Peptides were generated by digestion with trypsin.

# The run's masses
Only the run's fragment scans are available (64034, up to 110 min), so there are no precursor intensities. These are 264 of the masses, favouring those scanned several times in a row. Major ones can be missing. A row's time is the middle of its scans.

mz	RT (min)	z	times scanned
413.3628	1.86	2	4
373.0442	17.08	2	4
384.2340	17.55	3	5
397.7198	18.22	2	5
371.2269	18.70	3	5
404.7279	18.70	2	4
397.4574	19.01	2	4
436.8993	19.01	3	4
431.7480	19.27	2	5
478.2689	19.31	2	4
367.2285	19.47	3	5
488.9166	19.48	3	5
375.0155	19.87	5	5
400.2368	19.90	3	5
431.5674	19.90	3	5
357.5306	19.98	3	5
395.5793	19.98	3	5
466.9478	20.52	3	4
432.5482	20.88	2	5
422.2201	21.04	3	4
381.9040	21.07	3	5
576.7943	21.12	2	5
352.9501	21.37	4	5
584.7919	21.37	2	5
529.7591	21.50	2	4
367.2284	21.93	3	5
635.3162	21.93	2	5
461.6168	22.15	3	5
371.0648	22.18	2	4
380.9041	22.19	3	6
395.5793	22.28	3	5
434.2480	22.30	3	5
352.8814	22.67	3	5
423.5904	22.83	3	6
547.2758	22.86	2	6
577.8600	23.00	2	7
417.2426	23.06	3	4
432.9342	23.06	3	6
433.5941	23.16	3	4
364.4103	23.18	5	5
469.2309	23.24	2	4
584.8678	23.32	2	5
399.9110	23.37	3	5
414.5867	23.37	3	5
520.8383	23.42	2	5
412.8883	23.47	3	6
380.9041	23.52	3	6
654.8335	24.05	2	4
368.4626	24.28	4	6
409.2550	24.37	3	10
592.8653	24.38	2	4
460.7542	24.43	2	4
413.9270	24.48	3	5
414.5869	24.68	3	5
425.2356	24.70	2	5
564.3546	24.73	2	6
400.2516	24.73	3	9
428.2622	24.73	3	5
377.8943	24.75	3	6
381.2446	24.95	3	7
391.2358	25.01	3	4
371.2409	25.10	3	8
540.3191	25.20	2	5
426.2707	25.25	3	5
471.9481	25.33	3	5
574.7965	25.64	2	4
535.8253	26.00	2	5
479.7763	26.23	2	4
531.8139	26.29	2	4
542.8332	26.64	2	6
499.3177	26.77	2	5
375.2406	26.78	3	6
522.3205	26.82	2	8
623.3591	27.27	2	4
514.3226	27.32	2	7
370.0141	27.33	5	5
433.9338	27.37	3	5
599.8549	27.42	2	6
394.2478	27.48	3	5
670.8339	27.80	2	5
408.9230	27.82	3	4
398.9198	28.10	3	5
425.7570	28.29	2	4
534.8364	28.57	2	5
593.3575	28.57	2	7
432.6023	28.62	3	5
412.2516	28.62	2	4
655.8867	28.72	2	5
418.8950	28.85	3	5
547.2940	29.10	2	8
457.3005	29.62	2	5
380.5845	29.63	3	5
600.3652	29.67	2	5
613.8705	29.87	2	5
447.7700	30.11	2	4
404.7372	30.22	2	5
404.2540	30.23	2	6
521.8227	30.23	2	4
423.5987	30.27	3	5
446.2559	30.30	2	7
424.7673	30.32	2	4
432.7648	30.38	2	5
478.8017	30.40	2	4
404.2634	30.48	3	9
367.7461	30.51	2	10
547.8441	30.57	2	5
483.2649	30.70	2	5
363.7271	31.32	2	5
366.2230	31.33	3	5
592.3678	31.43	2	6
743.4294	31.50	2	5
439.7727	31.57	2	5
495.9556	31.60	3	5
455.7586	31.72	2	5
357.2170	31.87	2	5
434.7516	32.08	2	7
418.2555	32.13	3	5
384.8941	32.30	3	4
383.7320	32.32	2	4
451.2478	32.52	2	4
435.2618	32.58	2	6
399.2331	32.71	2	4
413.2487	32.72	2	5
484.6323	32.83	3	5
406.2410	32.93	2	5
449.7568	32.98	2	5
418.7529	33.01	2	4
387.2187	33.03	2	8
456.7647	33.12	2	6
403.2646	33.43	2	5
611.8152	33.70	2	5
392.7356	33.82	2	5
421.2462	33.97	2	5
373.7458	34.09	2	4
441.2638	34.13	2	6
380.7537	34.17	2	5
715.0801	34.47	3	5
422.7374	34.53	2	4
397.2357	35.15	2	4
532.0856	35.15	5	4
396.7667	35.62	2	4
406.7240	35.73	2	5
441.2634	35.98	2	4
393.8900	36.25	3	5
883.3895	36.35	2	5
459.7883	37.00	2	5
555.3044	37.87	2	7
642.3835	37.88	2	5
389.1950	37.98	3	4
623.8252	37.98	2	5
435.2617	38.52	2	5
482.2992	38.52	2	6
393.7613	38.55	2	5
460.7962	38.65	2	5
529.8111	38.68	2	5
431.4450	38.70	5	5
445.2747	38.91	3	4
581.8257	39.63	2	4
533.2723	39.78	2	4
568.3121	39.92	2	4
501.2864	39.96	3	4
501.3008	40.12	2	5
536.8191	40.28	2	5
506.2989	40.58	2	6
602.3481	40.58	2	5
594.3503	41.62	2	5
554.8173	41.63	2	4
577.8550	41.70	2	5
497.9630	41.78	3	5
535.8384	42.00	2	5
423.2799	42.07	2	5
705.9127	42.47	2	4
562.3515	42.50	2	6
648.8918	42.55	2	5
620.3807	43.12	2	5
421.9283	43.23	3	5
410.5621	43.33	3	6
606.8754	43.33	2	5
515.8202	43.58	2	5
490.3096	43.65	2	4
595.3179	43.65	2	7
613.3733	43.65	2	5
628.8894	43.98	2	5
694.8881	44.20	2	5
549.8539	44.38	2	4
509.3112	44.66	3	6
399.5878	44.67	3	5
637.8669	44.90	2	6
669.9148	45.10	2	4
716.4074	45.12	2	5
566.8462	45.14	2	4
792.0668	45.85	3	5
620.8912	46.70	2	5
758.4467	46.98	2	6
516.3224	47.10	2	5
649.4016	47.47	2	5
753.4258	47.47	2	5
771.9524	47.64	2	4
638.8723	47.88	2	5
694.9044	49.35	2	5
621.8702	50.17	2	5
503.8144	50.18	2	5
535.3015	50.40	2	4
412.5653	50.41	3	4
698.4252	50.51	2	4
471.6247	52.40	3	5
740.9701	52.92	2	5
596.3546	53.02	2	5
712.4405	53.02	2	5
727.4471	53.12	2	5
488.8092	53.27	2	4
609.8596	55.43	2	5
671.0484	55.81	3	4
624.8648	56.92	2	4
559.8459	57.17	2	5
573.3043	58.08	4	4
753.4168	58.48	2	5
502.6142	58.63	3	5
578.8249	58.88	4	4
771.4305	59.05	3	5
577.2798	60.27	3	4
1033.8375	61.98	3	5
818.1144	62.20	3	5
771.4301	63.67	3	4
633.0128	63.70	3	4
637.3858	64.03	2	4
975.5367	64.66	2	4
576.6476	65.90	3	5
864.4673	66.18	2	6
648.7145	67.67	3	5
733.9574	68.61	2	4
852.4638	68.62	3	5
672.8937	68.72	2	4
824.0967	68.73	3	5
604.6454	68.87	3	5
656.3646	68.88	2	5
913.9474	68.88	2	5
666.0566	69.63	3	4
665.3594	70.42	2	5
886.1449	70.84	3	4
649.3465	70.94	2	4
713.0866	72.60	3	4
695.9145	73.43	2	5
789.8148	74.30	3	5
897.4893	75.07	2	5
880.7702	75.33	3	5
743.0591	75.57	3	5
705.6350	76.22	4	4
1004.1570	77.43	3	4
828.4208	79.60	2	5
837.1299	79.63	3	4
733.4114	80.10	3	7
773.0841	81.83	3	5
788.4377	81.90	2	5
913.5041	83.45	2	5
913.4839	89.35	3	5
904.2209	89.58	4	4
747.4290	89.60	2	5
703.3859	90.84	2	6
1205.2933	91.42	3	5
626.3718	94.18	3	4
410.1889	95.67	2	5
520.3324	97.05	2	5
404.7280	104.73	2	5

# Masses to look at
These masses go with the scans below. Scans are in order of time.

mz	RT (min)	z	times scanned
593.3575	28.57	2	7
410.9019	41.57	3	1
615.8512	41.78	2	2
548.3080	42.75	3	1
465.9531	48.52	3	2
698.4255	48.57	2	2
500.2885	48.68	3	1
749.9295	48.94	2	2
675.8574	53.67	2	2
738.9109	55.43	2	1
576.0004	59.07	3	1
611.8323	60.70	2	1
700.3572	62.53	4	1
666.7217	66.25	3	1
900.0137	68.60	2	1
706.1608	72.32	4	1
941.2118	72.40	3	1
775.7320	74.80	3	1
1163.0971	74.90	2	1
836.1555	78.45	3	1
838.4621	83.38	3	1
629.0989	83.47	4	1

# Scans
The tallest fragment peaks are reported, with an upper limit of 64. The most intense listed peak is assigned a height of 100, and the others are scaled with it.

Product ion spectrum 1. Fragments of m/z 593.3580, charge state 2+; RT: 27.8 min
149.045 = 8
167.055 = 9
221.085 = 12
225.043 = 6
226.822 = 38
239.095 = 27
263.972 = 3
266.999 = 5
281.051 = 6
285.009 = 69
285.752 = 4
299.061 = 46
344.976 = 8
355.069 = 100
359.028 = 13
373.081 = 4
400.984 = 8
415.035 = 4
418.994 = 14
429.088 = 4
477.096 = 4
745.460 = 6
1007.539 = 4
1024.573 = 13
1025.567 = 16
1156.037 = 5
Fragment assignments: none made
Assignment: unknown

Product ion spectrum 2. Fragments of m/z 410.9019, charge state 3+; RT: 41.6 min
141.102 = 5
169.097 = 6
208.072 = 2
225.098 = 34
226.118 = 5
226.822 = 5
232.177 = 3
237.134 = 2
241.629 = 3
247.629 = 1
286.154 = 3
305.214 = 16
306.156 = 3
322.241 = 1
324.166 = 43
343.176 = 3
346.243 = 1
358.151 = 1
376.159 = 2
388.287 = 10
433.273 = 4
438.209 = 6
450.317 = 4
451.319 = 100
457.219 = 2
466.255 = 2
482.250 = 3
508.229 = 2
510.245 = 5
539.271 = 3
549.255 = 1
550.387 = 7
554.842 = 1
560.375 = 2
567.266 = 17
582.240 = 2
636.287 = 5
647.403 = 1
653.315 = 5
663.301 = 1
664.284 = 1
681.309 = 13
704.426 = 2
Fragment assignments:
m/z 451.319: y1
m/z 324.166: b3
m/z 225.098: b2
m/z 567.266: b5
m/z 305.214: cleaved tag
m/z 681.309: b6
m/z 550.387: y2
m/z 653.315: a6
m/z 510.245: b4
m/z 306.156: b3-H2O
m/z 343.176: VWG internal
m/z 539.271: a5
m/z 286.154: VW internal
m/z 482.250: a4
m/z 457.219: VWGN internal
m/z 237.134: HV internal
m/z 704.426: y4-NH3
m/z 358.151: WGN internal
m/z 664.284: b6-NH3
m/z 549.255: b5-H2O
m/z 663.301: b6-H2O
m/z 647.403: y3-NH3
Assignment: SHVWGNVK[+304.2071] - secure

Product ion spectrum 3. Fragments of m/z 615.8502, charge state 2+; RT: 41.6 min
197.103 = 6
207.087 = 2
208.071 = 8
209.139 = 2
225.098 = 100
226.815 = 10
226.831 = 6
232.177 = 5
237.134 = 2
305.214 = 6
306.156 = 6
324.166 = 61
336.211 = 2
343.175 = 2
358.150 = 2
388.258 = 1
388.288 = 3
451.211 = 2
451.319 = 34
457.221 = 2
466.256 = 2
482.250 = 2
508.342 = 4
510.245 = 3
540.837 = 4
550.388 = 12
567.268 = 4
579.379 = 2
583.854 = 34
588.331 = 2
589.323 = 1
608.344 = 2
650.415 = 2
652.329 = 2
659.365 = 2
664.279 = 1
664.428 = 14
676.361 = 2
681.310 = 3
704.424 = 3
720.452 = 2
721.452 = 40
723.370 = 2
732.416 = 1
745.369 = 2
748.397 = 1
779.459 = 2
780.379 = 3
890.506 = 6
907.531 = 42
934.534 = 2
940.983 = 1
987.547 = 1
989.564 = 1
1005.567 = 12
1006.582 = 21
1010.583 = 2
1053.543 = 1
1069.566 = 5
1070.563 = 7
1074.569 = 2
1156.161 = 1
The same neutral mass as scan 2, at another charge and at about the same time. The peaks in common include scan 2's b2, b3, b4, b5, b6, y1 and y2.
Fragment assignments:
m/z 225.098: b2
m/z 324.166: b3
m/z 907.531: y5
m/z 721.452: y4
m/z 451.319: y1
m/z 664.428: y3
m/z 550.388: y2
m/z 305.214: cleaved tag
m/z 306.156: b3-H2O
m/z 197.103: a2
m/z 890.506: y5-NH3
m/z 567.268: b5
m/z 780.379: b7
m/z 510.245: b4
m/z 704.424: y4-NH3
m/z 681.310: b6
m/z 482.250: a4
m/z 207.087: b2-H2O
m/z 358.150: WGN internal
m/z 237.134: HV internal
m/z 343.175: VWG internal
m/z 457.221: VWGN internal
m/z 209.139: HV-CO internal
m/z 664.279: b6-NH3
m/z 989.564: y6-NH3
Assignment: SHVWGNVK[+304.2071] - secure

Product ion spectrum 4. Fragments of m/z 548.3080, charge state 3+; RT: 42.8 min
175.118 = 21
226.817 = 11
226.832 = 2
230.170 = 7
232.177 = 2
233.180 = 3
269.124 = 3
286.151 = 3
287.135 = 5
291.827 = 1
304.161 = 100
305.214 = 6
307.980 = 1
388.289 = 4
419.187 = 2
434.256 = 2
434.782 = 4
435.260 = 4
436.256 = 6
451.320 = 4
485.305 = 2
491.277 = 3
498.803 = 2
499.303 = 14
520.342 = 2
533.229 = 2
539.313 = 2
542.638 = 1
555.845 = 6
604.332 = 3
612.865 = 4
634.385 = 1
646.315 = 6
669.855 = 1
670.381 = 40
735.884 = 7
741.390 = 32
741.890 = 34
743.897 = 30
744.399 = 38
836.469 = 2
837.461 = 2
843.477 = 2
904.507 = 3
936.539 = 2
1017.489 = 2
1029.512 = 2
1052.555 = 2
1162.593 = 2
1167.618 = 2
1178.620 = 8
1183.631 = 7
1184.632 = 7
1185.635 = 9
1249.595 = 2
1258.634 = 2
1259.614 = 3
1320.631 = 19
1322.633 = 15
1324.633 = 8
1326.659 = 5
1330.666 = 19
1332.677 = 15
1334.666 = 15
Fragment assignments:
m/z 304.161: y2
m/z 670.381: b6++
m/z 175.118: y1
m/z 499.303: b3++
m/z 305.214: cleaved tag
m/z 436.256: b1
m/z 646.315: y5
m/z 555.845: b4++
m/z 287.135: y2-NH3
m/z 434.782: b2++
m/z 612.865: b5++
m/z 604.332: y7++
m/z 286.151: y2-H2O
m/z 533.229: y4
m/z 419.187: y3
Assignment: [+304.2071]-MK[+304.2071]EINDER - secure

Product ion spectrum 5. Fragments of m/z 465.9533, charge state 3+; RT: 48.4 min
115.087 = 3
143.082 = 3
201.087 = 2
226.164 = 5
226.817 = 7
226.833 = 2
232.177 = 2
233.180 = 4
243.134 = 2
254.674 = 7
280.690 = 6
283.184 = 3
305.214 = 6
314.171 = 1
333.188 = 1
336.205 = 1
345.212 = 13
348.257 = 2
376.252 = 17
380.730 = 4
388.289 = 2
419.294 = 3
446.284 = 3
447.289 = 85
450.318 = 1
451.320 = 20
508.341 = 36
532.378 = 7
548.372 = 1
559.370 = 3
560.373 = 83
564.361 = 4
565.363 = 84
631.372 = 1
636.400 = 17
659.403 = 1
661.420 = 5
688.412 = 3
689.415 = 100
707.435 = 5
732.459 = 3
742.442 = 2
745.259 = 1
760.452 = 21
Fragment assignments:
m/z 689.415: b4
m/z 447.289: b2
m/z 565.363: y3
m/z 560.373: b3
m/z 508.341: y2
m/z 760.452: b5
m/z 451.320: y1
m/z 376.252: b1
m/z 636.400: y4
m/z 254.674: y2++
m/z 532.378: a3
m/z 305.214: cleaved tag
m/z 226.164: y1++
m/z 707.435: y5
m/z 661.420: a4
m/z 283.184: y3++
m/z 115.087: AA-CO internal
m/z 419.294: a2
m/z 143.082: AA internal
m/z 732.459: a5
m/z 243.134: IE internal
m/z 742.442: b5-H2O
m/z 201.087: EA internal
m/z 348.257: a1
m/z 314.171: AIE internal
Assignment: [+304.2071]-AAIEAAGGK[+304.2071] - favoured / [+304.2071]-AALEAAGGK[+304.2071] - outside chance

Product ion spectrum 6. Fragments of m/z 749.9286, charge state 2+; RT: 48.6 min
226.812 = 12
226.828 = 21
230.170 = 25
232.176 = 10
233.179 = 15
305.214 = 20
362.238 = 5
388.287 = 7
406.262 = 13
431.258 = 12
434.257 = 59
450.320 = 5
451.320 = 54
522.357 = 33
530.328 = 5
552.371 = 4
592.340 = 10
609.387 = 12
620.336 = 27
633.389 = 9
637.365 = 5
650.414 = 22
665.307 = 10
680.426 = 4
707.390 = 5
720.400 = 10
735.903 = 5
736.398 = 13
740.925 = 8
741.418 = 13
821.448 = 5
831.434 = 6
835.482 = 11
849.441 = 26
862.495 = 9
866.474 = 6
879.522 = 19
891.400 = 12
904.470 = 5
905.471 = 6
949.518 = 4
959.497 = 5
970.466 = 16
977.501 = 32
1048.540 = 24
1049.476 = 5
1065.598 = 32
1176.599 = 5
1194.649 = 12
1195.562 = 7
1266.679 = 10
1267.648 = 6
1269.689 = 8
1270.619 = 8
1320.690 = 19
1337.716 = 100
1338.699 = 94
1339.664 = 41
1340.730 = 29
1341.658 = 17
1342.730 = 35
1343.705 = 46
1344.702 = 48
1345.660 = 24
Fragment assignments:
m/z 434.257: b1
m/z 451.320: y1
m/z 522.357: y2
m/z 977.501: b5
m/z 1065.598: y6
m/z 620.336: b2
m/z 849.441: b4
m/z 1048.540: b6
m/z 650.414: y3
m/z 305.214: cleaved tag
m/z 879.522: y5
m/z 741.418: prec-NH3++
m/z 406.262: a1
m/z 431.258: y5-H2O++
m/z 720.400: a3
m/z 592.340: a2
m/z 633.389: y3-NH3
m/z 862.495: y5-NH3
m/z 740.925: prec-H2O++
m/z 831.434: b4-H2O
m/z 959.497: b5-H2O
m/z 821.448: a4
Assignment: [+304.2071]-EWQTQAK[+304.2071] - secure

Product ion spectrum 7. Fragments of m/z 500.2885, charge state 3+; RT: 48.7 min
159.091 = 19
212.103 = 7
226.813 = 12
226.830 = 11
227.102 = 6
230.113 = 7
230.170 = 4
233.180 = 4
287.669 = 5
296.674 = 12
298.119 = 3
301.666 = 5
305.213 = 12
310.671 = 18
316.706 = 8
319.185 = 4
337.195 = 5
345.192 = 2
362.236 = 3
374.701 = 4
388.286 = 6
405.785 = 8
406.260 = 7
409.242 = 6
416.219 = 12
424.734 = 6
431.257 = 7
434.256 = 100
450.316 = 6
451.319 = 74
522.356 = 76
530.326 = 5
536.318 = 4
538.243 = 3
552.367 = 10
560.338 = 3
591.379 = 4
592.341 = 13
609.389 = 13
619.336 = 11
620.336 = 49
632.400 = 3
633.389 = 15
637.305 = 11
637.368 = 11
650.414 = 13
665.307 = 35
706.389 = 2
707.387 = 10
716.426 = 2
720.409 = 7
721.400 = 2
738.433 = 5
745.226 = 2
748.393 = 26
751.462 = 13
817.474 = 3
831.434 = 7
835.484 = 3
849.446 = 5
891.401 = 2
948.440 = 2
The same neutral mass as scan 6, at another charge and at about the same time. Recurring here: that scan's b1, b2, b4, y1, y2 and y3.
Fragment assignments:
m/z 434.256: b1
m/z 522.356: y2
m/z 451.319: y1
m/z 620.336: b2
m/z 748.393: b3
m/z 159.091: imm. W
m/z 633.389: y3-NH3
m/z 751.462: y4
m/z 650.414: y3
m/z 592.341: a2
m/z 305.213: cleaved tag
m/z 831.434: b4-H2O
m/z 431.257: y5-H2O++
m/z 230.113: QT internal
m/z 406.260: a1
m/z 212.103: QT-H2O internal
m/z 849.446: b4
m/z 632.400: y3-H2O
Assignment: [+304.2071]-EWQTQAK[+304.2071] - secure

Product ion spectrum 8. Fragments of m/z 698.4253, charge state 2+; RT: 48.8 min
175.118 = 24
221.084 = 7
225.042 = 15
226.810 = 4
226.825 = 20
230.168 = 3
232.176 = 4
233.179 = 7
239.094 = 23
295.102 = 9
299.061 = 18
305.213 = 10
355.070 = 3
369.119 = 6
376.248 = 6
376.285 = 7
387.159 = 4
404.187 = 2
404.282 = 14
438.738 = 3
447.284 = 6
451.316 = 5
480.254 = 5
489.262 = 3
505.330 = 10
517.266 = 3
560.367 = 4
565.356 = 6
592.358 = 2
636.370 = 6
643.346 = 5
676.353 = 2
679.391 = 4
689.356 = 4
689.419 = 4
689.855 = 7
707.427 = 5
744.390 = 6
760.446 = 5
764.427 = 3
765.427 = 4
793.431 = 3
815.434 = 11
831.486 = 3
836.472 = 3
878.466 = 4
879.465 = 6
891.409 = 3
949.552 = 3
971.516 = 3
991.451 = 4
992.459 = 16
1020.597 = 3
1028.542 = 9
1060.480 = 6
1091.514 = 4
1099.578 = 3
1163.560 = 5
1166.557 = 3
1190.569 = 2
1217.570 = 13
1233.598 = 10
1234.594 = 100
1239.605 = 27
Fragment assignments:
m/z 305.213: cleaved tag
m/z 376.248: b1
m/z 565.356: y3
m/z 447.284: b2
m/z 707.427: y5
m/z 760.446: b5
m/z 451.316: y1
m/z 560.367: b3
m/z 836.472: y6
m/z 831.486: b6
m/z 1020.597: y8
m/z 949.552: y7
Assignment: [+304.2071]-AAIEAAGGK[+304.2071] - favoured / [+304.2071]-AALEAAGGK[+304.2071] - outside chance
Probably mixed in: [+304.2071]-VTMQNLNDR, 2+, precursor 697.87. Ions: y1 175.118, y3 404.187, b2 505.330, y4 517.266, b4 764.427, b5 878.466, y8 991.451

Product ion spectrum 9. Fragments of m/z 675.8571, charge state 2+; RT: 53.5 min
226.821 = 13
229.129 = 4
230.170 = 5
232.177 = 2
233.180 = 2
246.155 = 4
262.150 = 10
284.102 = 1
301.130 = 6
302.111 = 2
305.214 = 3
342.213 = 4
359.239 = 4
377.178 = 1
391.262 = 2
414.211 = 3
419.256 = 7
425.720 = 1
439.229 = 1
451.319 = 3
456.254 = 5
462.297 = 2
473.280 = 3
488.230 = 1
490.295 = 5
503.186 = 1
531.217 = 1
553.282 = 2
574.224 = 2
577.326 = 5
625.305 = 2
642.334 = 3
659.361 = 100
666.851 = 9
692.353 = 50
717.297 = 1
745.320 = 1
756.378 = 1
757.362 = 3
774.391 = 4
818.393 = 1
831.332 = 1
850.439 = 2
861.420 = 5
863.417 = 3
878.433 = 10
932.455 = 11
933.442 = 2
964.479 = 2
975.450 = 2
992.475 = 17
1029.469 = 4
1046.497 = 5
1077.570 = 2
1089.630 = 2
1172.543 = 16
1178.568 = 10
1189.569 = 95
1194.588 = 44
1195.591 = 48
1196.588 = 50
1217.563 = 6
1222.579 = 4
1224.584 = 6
Fragment assignments:
m/z 659.361: y5
m/z 692.353: b4
m/z 992.475: b6
m/z 932.455: y8
m/z 878.433: b5
m/z 666.851: prec-H2O++
m/z 419.256: b1
m/z 301.130: WN internal
m/z 577.326: b3
m/z 456.254: y4-NH3
m/z 490.295: b2
m/z 861.420: y7
m/z 774.391: y6
m/z 229.129: y2-NH3
m/z 342.213: y3-NH3
m/z 359.239: y3
m/z 246.155: y2
m/z 305.214: cleaved tag
m/z 473.280: y4
m/z 642.334: y5-NH3
m/z 414.211: WNL internal
m/z 757.362: y6-NH3
m/z 964.479: a6
m/z 391.262: a1
m/z 462.297: a2
m/z 302.111: DW internal
m/z 850.439: a5
m/z 975.450: b6-NH3
m/z 756.378: y6-H2O
m/z 503.186: SDWN internal
Assignment: [+304.2071]-NASDWNLAR - secure

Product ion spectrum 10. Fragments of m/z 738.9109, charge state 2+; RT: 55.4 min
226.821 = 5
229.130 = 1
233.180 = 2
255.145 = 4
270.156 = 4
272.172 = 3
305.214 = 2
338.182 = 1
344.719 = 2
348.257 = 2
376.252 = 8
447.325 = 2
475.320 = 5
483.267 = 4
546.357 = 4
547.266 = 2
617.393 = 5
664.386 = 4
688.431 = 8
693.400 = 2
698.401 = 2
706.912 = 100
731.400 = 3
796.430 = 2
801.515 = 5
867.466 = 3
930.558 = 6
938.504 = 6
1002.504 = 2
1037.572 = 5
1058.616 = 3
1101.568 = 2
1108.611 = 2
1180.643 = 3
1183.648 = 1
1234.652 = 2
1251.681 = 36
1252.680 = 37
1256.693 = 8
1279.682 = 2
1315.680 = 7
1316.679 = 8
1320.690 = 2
Fragment assignments:
m/z 706.912: prec-CH4SO++
m/z 376.252: b1
m/z 688.431: b5
m/z 938.504: y9-CH4SO
m/z 930.558: b7
m/z 1037.572: y10-CH4SO
m/z 475.320: b2
m/z 617.393: b4
m/z 801.515: b6
m/z 255.145: y2-NH3
m/z 546.357: b3
m/z 483.267: y4-CH4SO
m/z 867.466: y8-CH4SO
m/z 272.172: y2
m/z 1058.616: b8
m/z 305.214: cleaved tag
m/z 348.257: a1
m/z 796.430: y7-CH4SO
m/z 447.325: a2
m/z 1101.568: y10
m/z 1002.504: y9
m/z 547.266: y4
Assignment: [+304.2071]-AVAAALEQM[+15.9949]PR - secure

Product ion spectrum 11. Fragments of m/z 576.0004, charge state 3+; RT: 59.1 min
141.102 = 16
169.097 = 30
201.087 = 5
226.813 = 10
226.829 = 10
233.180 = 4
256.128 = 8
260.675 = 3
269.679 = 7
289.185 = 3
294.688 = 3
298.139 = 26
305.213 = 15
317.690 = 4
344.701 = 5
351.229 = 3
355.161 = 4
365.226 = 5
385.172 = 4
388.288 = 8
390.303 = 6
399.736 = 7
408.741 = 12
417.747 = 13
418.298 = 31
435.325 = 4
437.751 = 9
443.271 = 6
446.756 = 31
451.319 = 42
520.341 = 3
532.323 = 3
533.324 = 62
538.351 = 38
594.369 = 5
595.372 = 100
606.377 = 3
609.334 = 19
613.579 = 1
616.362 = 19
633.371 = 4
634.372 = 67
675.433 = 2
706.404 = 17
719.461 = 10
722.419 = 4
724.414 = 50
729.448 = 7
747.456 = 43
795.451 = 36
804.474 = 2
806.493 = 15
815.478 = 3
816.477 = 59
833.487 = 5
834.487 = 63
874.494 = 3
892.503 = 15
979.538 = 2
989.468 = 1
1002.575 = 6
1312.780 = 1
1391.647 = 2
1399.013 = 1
Fragment assignments:
m/z 595.372: y3
m/z 634.372: b3
m/z 834.487: b5
m/z 533.324: b2
m/z 816.477: b5-H2O
m/z 724.414: y4
m/z 747.456: b4
m/z 451.319: y1
m/z 538.351: y2
m/z 795.451: y5
m/z 418.298: b1
m/z 446.756: y6++
m/z 169.097: PA internal
m/z 298.139: PAE internal
m/z 616.362: b3-H2O
m/z 706.404: y4-H2O
m/z 141.102: PA-CO internal
m/z 305.213: cleaved tag
m/z 806.493: a5
m/z 892.503: y6
m/z 719.461: a4
m/z 437.751: y6-H2O++
m/z 256.128: SPA internal
m/z 269.679: y2++
m/z 729.448: b4-H2O
m/z 1002.575: b7
m/z 390.303: a1
m/z 201.087: AE internal
m/z 355.161: PAEG internal
m/z 385.172: SPAE internal
m/z 606.377: a3
m/z 260.675: y2-H2O++
m/z 874.494: y6-H2O
m/z 520.341: y2-H2O
m/z 289.185: y3-H2O++
m/z 979.538: y7
Assignment: [+304.2071]-LN[+0.9840]TLSPAEGSK[+304.2071] - secure

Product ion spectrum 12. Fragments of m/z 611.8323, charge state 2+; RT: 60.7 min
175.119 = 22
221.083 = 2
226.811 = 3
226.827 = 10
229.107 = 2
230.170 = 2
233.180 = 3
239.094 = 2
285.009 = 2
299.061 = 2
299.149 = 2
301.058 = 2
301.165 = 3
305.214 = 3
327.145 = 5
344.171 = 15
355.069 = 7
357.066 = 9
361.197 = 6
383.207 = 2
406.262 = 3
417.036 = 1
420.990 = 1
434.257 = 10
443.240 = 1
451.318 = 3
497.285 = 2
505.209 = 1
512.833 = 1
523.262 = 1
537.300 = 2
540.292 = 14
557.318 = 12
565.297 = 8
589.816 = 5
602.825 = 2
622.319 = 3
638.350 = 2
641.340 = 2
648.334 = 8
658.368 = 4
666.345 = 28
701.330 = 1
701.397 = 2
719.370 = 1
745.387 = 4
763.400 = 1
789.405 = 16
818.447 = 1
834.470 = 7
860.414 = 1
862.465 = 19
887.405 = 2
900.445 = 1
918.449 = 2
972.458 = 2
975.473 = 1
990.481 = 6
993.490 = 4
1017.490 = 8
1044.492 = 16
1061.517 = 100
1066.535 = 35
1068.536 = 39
Fragment assignments:
m/z 666.345: b3
m/z 175.119: y1
m/z 862.465: b5
m/z 789.405: y6
m/z 344.171: y2-NH3
m/z 540.292: y4-NH3
m/z 557.318: y4
m/z 434.257: b1
m/z 565.297: b2
m/z 648.334: b3-H2O
m/z 834.470: a5
m/z 361.197: y2
m/z 745.387: b4-H2O
m/z 658.368: y5
m/z 305.214: cleaved tag
m/z 406.262: a1
m/z 638.350: a3
m/z 383.207: PVW internal
m/z 641.340: y5-NH3
m/z 602.825: prec-H2O++
m/z 537.300: a2
m/z 443.240: y3-NH3
m/z 763.400: b4
Assignment: [+304.2071]-EMTPVWR - secure

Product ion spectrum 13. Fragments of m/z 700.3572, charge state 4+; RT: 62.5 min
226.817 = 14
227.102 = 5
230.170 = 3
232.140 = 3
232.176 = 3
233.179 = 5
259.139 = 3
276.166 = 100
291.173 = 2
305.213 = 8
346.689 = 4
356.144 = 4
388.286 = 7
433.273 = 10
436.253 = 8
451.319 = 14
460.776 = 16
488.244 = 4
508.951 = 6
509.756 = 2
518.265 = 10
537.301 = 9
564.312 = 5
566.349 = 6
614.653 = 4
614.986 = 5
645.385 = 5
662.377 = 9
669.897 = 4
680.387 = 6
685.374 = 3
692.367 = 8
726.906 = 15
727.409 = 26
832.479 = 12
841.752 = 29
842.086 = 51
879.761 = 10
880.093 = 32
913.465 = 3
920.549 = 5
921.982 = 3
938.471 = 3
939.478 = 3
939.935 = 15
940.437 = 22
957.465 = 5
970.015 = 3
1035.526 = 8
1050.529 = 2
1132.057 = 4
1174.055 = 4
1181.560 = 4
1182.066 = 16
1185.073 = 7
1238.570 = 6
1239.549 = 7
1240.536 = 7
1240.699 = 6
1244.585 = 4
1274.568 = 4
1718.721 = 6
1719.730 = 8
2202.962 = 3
Fragment assignments:
m/z 276.166: y2
m/z 842.086: b16+++ isotope
m/z 841.752: b16+++
m/z 940.437: b5-NH3
m/z 460.776: y5++
m/z 939.935: b13++
m/z 537.301: b2
m/z 305.213: cleaved tag
m/z 436.253: b1
m/z 508.951: y10+++
m/z 645.385: DK[+304.2071]P internal
m/z 957.465: b5
m/z 614.986: y13+++ isotope
m/z 920.549: y5
m/z 488.244: y4
m/z 1274.568: b8
m/z 614.653: y13+++
m/z 259.139: y2-NH3
Assignment: [+304.2071]-MTYQEAMDRYGIDK[+304.2071]PDTR - probable

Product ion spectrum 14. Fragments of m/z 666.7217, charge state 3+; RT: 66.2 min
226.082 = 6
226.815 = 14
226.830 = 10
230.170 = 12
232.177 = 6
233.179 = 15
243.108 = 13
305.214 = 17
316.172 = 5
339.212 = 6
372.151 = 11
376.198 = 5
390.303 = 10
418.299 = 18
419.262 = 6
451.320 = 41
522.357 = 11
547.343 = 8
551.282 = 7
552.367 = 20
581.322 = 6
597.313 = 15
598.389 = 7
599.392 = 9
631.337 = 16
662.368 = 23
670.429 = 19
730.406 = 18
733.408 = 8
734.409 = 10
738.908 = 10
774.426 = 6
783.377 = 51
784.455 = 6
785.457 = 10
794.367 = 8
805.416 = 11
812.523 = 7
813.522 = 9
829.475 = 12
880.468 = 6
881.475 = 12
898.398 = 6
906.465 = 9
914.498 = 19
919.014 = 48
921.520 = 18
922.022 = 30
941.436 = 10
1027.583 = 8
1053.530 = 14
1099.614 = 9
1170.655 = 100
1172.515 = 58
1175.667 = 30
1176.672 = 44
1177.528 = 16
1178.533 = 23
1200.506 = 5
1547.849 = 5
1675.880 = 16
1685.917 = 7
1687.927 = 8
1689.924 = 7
Fragment assignments:
m/z 451.320: y1
m/z 305.214: cleaved tag
m/z 522.357: y2
m/z 738.908: b10++
m/z 774.426: b11++
m/z 581.322: b7++
m/z 419.262: y5++
m/z 1547.849: b11
Assignment: [+304.2071]-VLTREEEMALAK[+304.2071] - favoured
Probably mixed in: [+304.2071]-MDGEGFFAR, 2+, precursor 667.33. Ions: b2 551.282, y5 597.313, y7 783.377, b5 794.367, b6 941.436

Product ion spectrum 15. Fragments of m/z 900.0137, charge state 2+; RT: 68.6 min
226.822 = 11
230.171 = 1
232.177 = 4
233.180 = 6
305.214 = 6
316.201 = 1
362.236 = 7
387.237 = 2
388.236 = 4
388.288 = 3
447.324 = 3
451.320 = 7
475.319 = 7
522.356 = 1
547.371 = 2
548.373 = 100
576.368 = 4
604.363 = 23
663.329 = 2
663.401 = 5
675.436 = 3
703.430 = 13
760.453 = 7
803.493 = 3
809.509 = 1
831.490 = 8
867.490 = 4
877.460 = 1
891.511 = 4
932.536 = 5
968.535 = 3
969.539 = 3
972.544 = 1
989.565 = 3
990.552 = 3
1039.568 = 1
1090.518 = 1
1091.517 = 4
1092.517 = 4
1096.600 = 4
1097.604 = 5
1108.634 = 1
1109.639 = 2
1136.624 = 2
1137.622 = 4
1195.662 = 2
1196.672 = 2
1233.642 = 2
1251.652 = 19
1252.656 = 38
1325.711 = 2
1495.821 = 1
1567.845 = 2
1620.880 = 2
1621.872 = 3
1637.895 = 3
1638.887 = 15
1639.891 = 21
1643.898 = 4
Fragment assignments:
m/z 548.373: y2
m/z 604.363: b3
m/z 1251.652: b10
m/z 703.430: b4
m/z 831.490: b6
m/z 475.319: b2
m/z 362.236: b1
m/z 760.453: b5
m/z 451.320: y1
m/z 305.214: cleaved tag
m/z 1097.604: y8 isotope
m/z 932.536: b7
m/z 663.401: y3
m/z 1096.600: y8
m/z 867.490: y5
m/z 576.368: a3
m/z 969.539: y6 isotope
m/z 675.436: a4
m/z 968.535: y6
m/z 447.324: a2
m/z 989.565: b8
m/z 803.493: a6
m/z 1196.672: y9 isotope
m/z 1136.624: b9
m/z 1195.662: y9
m/z 1233.642: b10-H2O
m/z 1109.639: a9 isotope
m/z 1039.568: y7
m/z 1108.634: a9
Assignment: [+304.2071]-GLEVGATGFDPK[+304.2071] - secure

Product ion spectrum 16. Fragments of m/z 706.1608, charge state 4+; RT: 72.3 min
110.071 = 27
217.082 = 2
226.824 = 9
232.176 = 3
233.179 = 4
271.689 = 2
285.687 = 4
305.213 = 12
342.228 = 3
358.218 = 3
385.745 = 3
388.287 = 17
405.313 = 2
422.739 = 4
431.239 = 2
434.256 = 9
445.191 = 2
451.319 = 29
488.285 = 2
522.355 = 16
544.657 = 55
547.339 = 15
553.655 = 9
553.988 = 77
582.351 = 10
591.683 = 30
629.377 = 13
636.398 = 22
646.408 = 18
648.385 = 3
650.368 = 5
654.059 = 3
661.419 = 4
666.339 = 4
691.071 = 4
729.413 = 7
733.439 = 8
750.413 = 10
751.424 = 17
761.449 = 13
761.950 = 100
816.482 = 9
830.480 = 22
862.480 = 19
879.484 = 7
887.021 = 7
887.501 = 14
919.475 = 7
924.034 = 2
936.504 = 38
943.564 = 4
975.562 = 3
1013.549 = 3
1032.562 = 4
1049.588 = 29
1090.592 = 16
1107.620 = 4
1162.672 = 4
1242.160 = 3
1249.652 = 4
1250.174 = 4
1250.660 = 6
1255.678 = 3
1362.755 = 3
Fragment assignments:
m/z 761.950: b8++
m/z 553.988: b9+++
m/z 936.504: y6
m/z 591.683: b10+++
m/z 1049.588: y7
m/z 451.319: y1
m/z 110.071: imm. H
m/z 636.398: y3
m/z 830.480: b9++
m/z 862.480: b5
m/z 646.408: b3
m/z 751.424: y4
m/z 522.355: y2
m/z 1090.592: b7
m/z 547.339: b2
m/z 629.377: b11+++
m/z 305.213: cleaved tag
m/z 434.256: b1
m/z 733.439: b4
m/z 919.475: y6-NH3
m/z 729.413: b14+++
m/z 879.484: y5
m/z 887.021: b10++
m/z 650.368: y9++
m/z 661.419: LDK[+304.2071] internal
m/z 1032.562: y7-NH3
m/z 1162.672: y8
m/z 691.071: b13+++
m/z 943.564: b11++
m/z 975.562: b6
m/z 648.385: b12+++
m/z 431.239: y5-H2O++
m/z 924.034: y11++
m/z 445.191: SELD internal
m/z 217.082: SE internal
Assignment: [+304.2071]-EIVSELDK[+304.2071]HIIGQDNAK[+304.2071] - secure

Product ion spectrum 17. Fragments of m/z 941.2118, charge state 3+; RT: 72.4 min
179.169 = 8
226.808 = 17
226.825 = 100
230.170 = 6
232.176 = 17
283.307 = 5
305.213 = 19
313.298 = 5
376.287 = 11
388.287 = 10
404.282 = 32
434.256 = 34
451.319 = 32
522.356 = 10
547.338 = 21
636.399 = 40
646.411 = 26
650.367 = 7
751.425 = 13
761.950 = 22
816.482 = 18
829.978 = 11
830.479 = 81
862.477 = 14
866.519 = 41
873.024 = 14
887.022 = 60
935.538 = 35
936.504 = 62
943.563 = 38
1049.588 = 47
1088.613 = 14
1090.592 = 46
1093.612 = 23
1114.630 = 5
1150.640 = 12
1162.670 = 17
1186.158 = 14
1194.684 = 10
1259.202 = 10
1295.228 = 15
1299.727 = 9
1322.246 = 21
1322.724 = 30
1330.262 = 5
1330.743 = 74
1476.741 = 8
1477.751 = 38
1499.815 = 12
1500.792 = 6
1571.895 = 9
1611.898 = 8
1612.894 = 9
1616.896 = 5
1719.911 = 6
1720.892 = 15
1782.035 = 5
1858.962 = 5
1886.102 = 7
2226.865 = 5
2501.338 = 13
The same neutral mass as scan 16, at another charge and at about the same time. The peaks in common include scan 16's y1, y2, y3, y4, y6, y7, y8 and y9++.
Fragment assignments:
m/z 830.479: b9++
m/z 936.504: y6
m/z 887.022: b10++
m/z 1049.588: y7
m/z 1090.592: b7
m/z 866.519: y10++
m/z 636.399: y3
m/z 943.563: b11++
m/z 935.538: prec-NH3+++
m/z 434.256: b1
m/z 451.319: y1
m/z 646.411: b3
m/z 1093.612: b14++
m/z 761.950: b8++
m/z 547.338: b2
m/z 305.213: cleaved tag
m/z 1162.670: y8
m/z 1186.158: b16++
m/z 862.477: b5
m/z 1088.613: y14++
m/z 751.425: y4
m/z 1150.640: b15++
m/z 522.356: y2
m/z 1194.684: y16++
m/z 1299.727: y9
m/z 650.367: y9++
Assignment: [+304.2071]-EIVSELDK[+304.2071]HIIGQDNAK[+304.2071] - secure

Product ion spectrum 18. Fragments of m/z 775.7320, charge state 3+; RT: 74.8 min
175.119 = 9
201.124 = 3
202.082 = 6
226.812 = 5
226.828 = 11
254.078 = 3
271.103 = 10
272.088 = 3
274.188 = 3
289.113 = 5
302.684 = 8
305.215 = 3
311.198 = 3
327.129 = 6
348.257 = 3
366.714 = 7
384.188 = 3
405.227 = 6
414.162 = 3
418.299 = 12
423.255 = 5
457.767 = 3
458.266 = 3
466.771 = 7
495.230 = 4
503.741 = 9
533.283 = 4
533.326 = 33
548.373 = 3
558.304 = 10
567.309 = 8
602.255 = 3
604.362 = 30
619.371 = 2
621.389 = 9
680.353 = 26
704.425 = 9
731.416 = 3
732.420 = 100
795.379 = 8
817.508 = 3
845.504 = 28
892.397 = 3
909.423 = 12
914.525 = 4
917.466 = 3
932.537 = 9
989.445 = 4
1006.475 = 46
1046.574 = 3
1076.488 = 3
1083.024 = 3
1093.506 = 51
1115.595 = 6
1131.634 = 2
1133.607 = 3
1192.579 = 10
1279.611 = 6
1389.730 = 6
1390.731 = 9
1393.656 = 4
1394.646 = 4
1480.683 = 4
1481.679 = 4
Fragment assignments:
m/z 732.420: b4
m/z 1093.506: y9
m/z 1006.475: y8
m/z 533.326: b2
m/z 604.362: b3
m/z 845.504: b5
m/z 680.353: y5
m/z 418.299: b1
m/z 909.423: y7
m/z 1192.579: y10
m/z 271.103: SNS-H2O internal
m/z 503.741: y8++
m/z 175.119: y1
m/z 704.425: a4
m/z 932.537: b6
m/z 795.379: y6
m/z 1279.611: y11
m/z 1115.595: b8-H2O
m/z 405.227: y3
m/z 202.082: SN internal
m/z 327.129: PND internal
m/z 289.113: SNS internal
m/z 989.445: y8-NH3
m/z 1393.656: y12
m/z 1481.679: y13 isotope
m/z 914.525: b6-H2O
m/z 533.283: y4
m/z 495.230: y8-NH3++
m/z 1480.683: y13
m/z 305.215: cleaved tag
m/z 1076.488: y9-NH3
m/z 817.508: a5
m/z 1046.574: b7
m/z 274.188: y2
m/z 1133.607: b8
m/z 414.162: SPND internal
m/z 602.255: PNDFQ internal
m/z 201.124: IS internal
m/z 892.397: y7-NH3
Assignment: [+304.2071]-IDAQISNSVSPNDFQMVR - secure

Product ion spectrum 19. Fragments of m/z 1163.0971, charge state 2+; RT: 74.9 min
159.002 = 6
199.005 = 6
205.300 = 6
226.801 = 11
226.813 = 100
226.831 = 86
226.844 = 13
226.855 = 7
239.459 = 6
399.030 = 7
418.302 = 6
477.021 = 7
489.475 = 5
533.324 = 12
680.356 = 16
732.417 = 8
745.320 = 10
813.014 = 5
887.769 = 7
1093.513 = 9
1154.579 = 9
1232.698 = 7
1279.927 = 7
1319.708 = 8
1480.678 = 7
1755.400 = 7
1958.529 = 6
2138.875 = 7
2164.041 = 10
Same neutral mass as scan 18, at another charge and at about the same time. Shared peaks include that scan's b1, b2, b4, y5, y9 and y13.
Fragment assignments:
m/z 680.356: y5
m/z 533.324: b2
m/z 1093.513: y9
m/z 1154.579: prec-NH3++
m/z 732.417: b4
m/z 1319.708: b10
m/z 1480.678: y13
m/z 1232.698: b9
m/z 418.302: b1
Assignment: [+304.2071]-IDAQISNSVSPNDFQMVR - probable

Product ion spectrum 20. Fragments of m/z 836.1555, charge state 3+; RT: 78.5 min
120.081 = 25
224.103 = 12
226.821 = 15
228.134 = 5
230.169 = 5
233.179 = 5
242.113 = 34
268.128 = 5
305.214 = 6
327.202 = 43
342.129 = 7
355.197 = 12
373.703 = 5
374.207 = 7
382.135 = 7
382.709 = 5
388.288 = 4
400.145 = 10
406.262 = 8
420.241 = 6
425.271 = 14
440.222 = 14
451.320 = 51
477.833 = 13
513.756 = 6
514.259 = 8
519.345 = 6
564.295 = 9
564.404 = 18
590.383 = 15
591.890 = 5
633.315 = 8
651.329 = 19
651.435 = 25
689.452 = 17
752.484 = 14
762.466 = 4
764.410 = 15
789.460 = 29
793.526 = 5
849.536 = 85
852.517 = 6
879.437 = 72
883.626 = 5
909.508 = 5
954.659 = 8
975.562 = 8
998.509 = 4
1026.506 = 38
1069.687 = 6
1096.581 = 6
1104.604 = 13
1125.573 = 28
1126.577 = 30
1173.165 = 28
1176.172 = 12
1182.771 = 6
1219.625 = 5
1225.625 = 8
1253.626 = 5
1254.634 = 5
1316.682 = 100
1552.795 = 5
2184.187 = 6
Fragment assignments:
m/z 451.320: y1
m/z 689.452: b4
m/z 590.383: b3
m/z 477.833: y3++
m/z 954.659: y3
m/z 1225.625: b8
m/z 406.262: b1
m/z 305.214: cleaved tag
m/z 519.345: b2
m/z 1096.581: b7
m/z 1182.771: y5
m/z 852.517: b5
m/z 1069.687: y4
m/z 1552.795: b11
m/z 909.508: y10++
m/z 591.890: y5++
m/z 883.626: y2
Assignment: [+304.2071]-TLAVYEDEVLDAK[+304.2071]K[+304.2071] - secure
Probably mixed in: [+304.2071]-DGSSIDFVQSDSLPTSLK[+304.2071], 3+, precursor 835.45. Ions: b3 564.295, y2 564.404, b4 651.329, y3 651.435, y4 752.484, b5 764.410, y5 849.536, b6 879.437, b7 1026.506, b8 1125.573, b9 1253.626

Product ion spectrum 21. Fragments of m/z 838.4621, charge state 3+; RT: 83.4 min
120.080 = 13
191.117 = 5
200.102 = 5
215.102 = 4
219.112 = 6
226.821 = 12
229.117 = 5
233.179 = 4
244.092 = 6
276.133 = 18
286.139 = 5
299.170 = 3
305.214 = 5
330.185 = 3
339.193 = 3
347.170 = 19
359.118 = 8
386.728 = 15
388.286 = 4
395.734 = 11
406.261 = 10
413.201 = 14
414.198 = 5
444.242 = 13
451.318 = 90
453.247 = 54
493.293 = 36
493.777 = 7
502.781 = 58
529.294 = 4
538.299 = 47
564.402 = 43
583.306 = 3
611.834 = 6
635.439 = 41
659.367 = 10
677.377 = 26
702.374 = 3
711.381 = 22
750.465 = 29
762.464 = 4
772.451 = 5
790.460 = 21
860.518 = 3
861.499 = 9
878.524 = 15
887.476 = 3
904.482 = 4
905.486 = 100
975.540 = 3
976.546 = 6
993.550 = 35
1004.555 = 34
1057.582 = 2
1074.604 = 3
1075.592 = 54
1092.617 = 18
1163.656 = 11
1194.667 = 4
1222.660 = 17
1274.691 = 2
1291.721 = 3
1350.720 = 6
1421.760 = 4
Fragment assignments:
m/z 905.486: b6
m/z 451.318: y1
m/z 1075.592: b8
m/z 538.299: y7-NH3++
m/z 564.402: y2
m/z 635.439: y3
m/z 493.293: b2
m/z 993.550: y6
m/z 1004.555: b7
m/z 750.465: y4
m/z 677.377: b4
m/z 711.381: y10-NH3++
m/z 790.460: b5
m/z 347.170: AFQ internal
m/z 1092.617: y7
m/z 276.133: FQ internal
m/z 1222.660: b9
m/z 878.524: y5
m/z 413.201: PSID internal
m/z 120.080: imm. F
m/z 1163.656: y8
m/z 659.367: b4-H2O
m/z 406.261: b1
m/z 861.499: y5-NH3
m/z 359.118: DQD internal
m/z 219.112: AF internal
m/z 1350.720: b10
m/z 244.092: DQ internal
m/z 229.117: ID internal
m/z 191.117: AF-CO internal
m/z 305.214: cleaved tag
m/z 414.198: QAVD internal
m/z 772.451: b5-H2O
m/z 286.139: DVA internal
m/z 200.102: QA internal
m/z 215.102: DV internal
m/z 762.464: a5
m/z 1194.667: a9
m/z 1421.760: b11
m/z 975.540: y6-H2O
m/z 299.170: QAV internal
m/z 887.476: b6-H2O
m/z 1074.604: y7-H2O
m/z 1291.721: y9
m/z 583.306: PSIDVA internal
m/z 860.518: y5-H2O
m/z 1057.582: b8-H2O
m/z 1274.691: y9-NH3
Assignment: [+304.2071]-TSPSIDVAFQAVDQDALK[+304.2071] - secure

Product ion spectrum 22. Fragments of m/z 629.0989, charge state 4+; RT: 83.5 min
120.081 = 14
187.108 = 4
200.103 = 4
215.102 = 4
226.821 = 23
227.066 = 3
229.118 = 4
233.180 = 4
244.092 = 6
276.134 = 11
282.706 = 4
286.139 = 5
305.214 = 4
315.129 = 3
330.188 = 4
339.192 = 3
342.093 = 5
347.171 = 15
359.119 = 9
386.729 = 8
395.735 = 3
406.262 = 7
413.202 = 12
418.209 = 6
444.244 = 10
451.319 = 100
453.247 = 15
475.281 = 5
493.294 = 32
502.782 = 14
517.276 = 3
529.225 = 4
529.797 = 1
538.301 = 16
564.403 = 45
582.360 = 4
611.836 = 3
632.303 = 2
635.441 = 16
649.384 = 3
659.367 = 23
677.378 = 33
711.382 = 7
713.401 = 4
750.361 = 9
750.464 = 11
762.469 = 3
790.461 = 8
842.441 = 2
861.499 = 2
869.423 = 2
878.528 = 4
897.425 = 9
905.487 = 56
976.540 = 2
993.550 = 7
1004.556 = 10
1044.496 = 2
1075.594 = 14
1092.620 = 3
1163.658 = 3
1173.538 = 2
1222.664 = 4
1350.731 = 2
The same neutral mass as scan 21, at another charge and at about the same time. The peaks in common include scan 21's y1, y2, y3, y4, y5, y6, y7 and y8.
Fragment assignments:
m/z 451.319: y1
m/z 905.487: b6
m/z 564.403: y2
m/z 677.378: b4
m/z 493.294: b2
m/z 659.367: b4-H2O
m/z 538.301: y7-NH3++
m/z 635.441: y3
m/z 347.171: AFQ internal
m/z 120.081: imm. F
m/z 1075.594: b8
m/z 413.202: PSID internal
m/z 750.464: y4
m/z 276.134: FQ internal
m/z 1004.556: b7
m/z 359.119: DQD internal
m/z 790.461: b5
m/z 993.550: y6
m/z 406.262: b1
m/z 711.382: y10-NH3++
m/z 418.209: AFQA internal
m/z 244.092: DQ internal
m/z 475.281: b2-H2O
m/z 286.139: DVA internal
m/z 229.118: ID internal
m/z 200.103: QA internal
m/z 282.706: y2++
m/z 878.528: y5
m/z 1222.664: b9
m/z 215.102: DV internal
m/z 305.214: cleaved tag
m/z 187.108: DV-CO internal
m/z 1163.658: y8
m/z 649.384: a4
m/z 762.469: a5
m/z 315.129: QDA internal
m/z 1092.620: y7
m/z 861.499: y5-NH3
m/z 1350.731: b10
Assignment: [+304.2071]-TSPSIDVAFQAVDQDALK[+304.2071] - secure
Probably mixed in: [+304.2071]-TNDDFFEMMK[+304.2071], 3+, precursor 629.32. Ions: y2 582.360, y3 713.401, b4 750.361, y4 842.441, b5 897.425, b6 1044.496, b7 1173.538

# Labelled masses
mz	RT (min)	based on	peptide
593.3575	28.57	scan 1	unassigned
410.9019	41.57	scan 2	SHVWGNVK[+304.2071]
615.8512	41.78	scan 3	SHVWGNVK[+304.2071]
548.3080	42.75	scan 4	[+304.2071]-MK[+304.2071]EINDER
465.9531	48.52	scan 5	[+304.2071]-AAIEAAGGK[+304.2071] (I or L uncertain)
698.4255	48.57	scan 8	[+304.2071]-AAIEAAGGK[+304.2071] (I or L uncertain)
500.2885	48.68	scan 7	[+304.2071]-EWQTQAK[+304.2071]
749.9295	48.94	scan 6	[+304.2071]-EWQTQAK[+304.2071]
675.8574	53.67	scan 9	[+304.2071]-NASDWNLAR
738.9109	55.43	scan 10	[+304.2071]-AVAAALEQM[+15.9949]PR
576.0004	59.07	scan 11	[+304.2071]-LN[+0.9840]TLSPAEGSK[+304.2071]
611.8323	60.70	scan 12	[+304.2071]-EMTPVWR
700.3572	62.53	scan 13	[+304.2071]-MTYQEAMDRYGIDK[+304.2071]PDTR
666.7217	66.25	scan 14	[+304.2071]-VLTREEEMALAK[+304.2071] (uncertain)
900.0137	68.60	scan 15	[+304.2071]-GLEVGATGFDPK[+304.2071]
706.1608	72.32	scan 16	[+304.2071]-EIVSELDK[+304.2071]HIIGQDNAK[+304.2071]
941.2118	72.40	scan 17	[+304.2071]-EIVSELDK[+304.2071]HIIGQDNAK[+304.2071]
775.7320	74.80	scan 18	[+304.2071]-IDAQISNSVSPNDFQMVR
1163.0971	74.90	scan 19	[+304.2071]-IDAQISNSVSPNDFQMVR
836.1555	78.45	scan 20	[+304.2071]-TLAVYEDEVLDAK[+304.2071]K[+304.2071]
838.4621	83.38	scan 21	[+304.2071]-TSPSIDVAFQAVDQDALK[+304.2071]
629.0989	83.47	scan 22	[+304.2071]-TSPSIDVAFQAVDQDALK[+304.2071]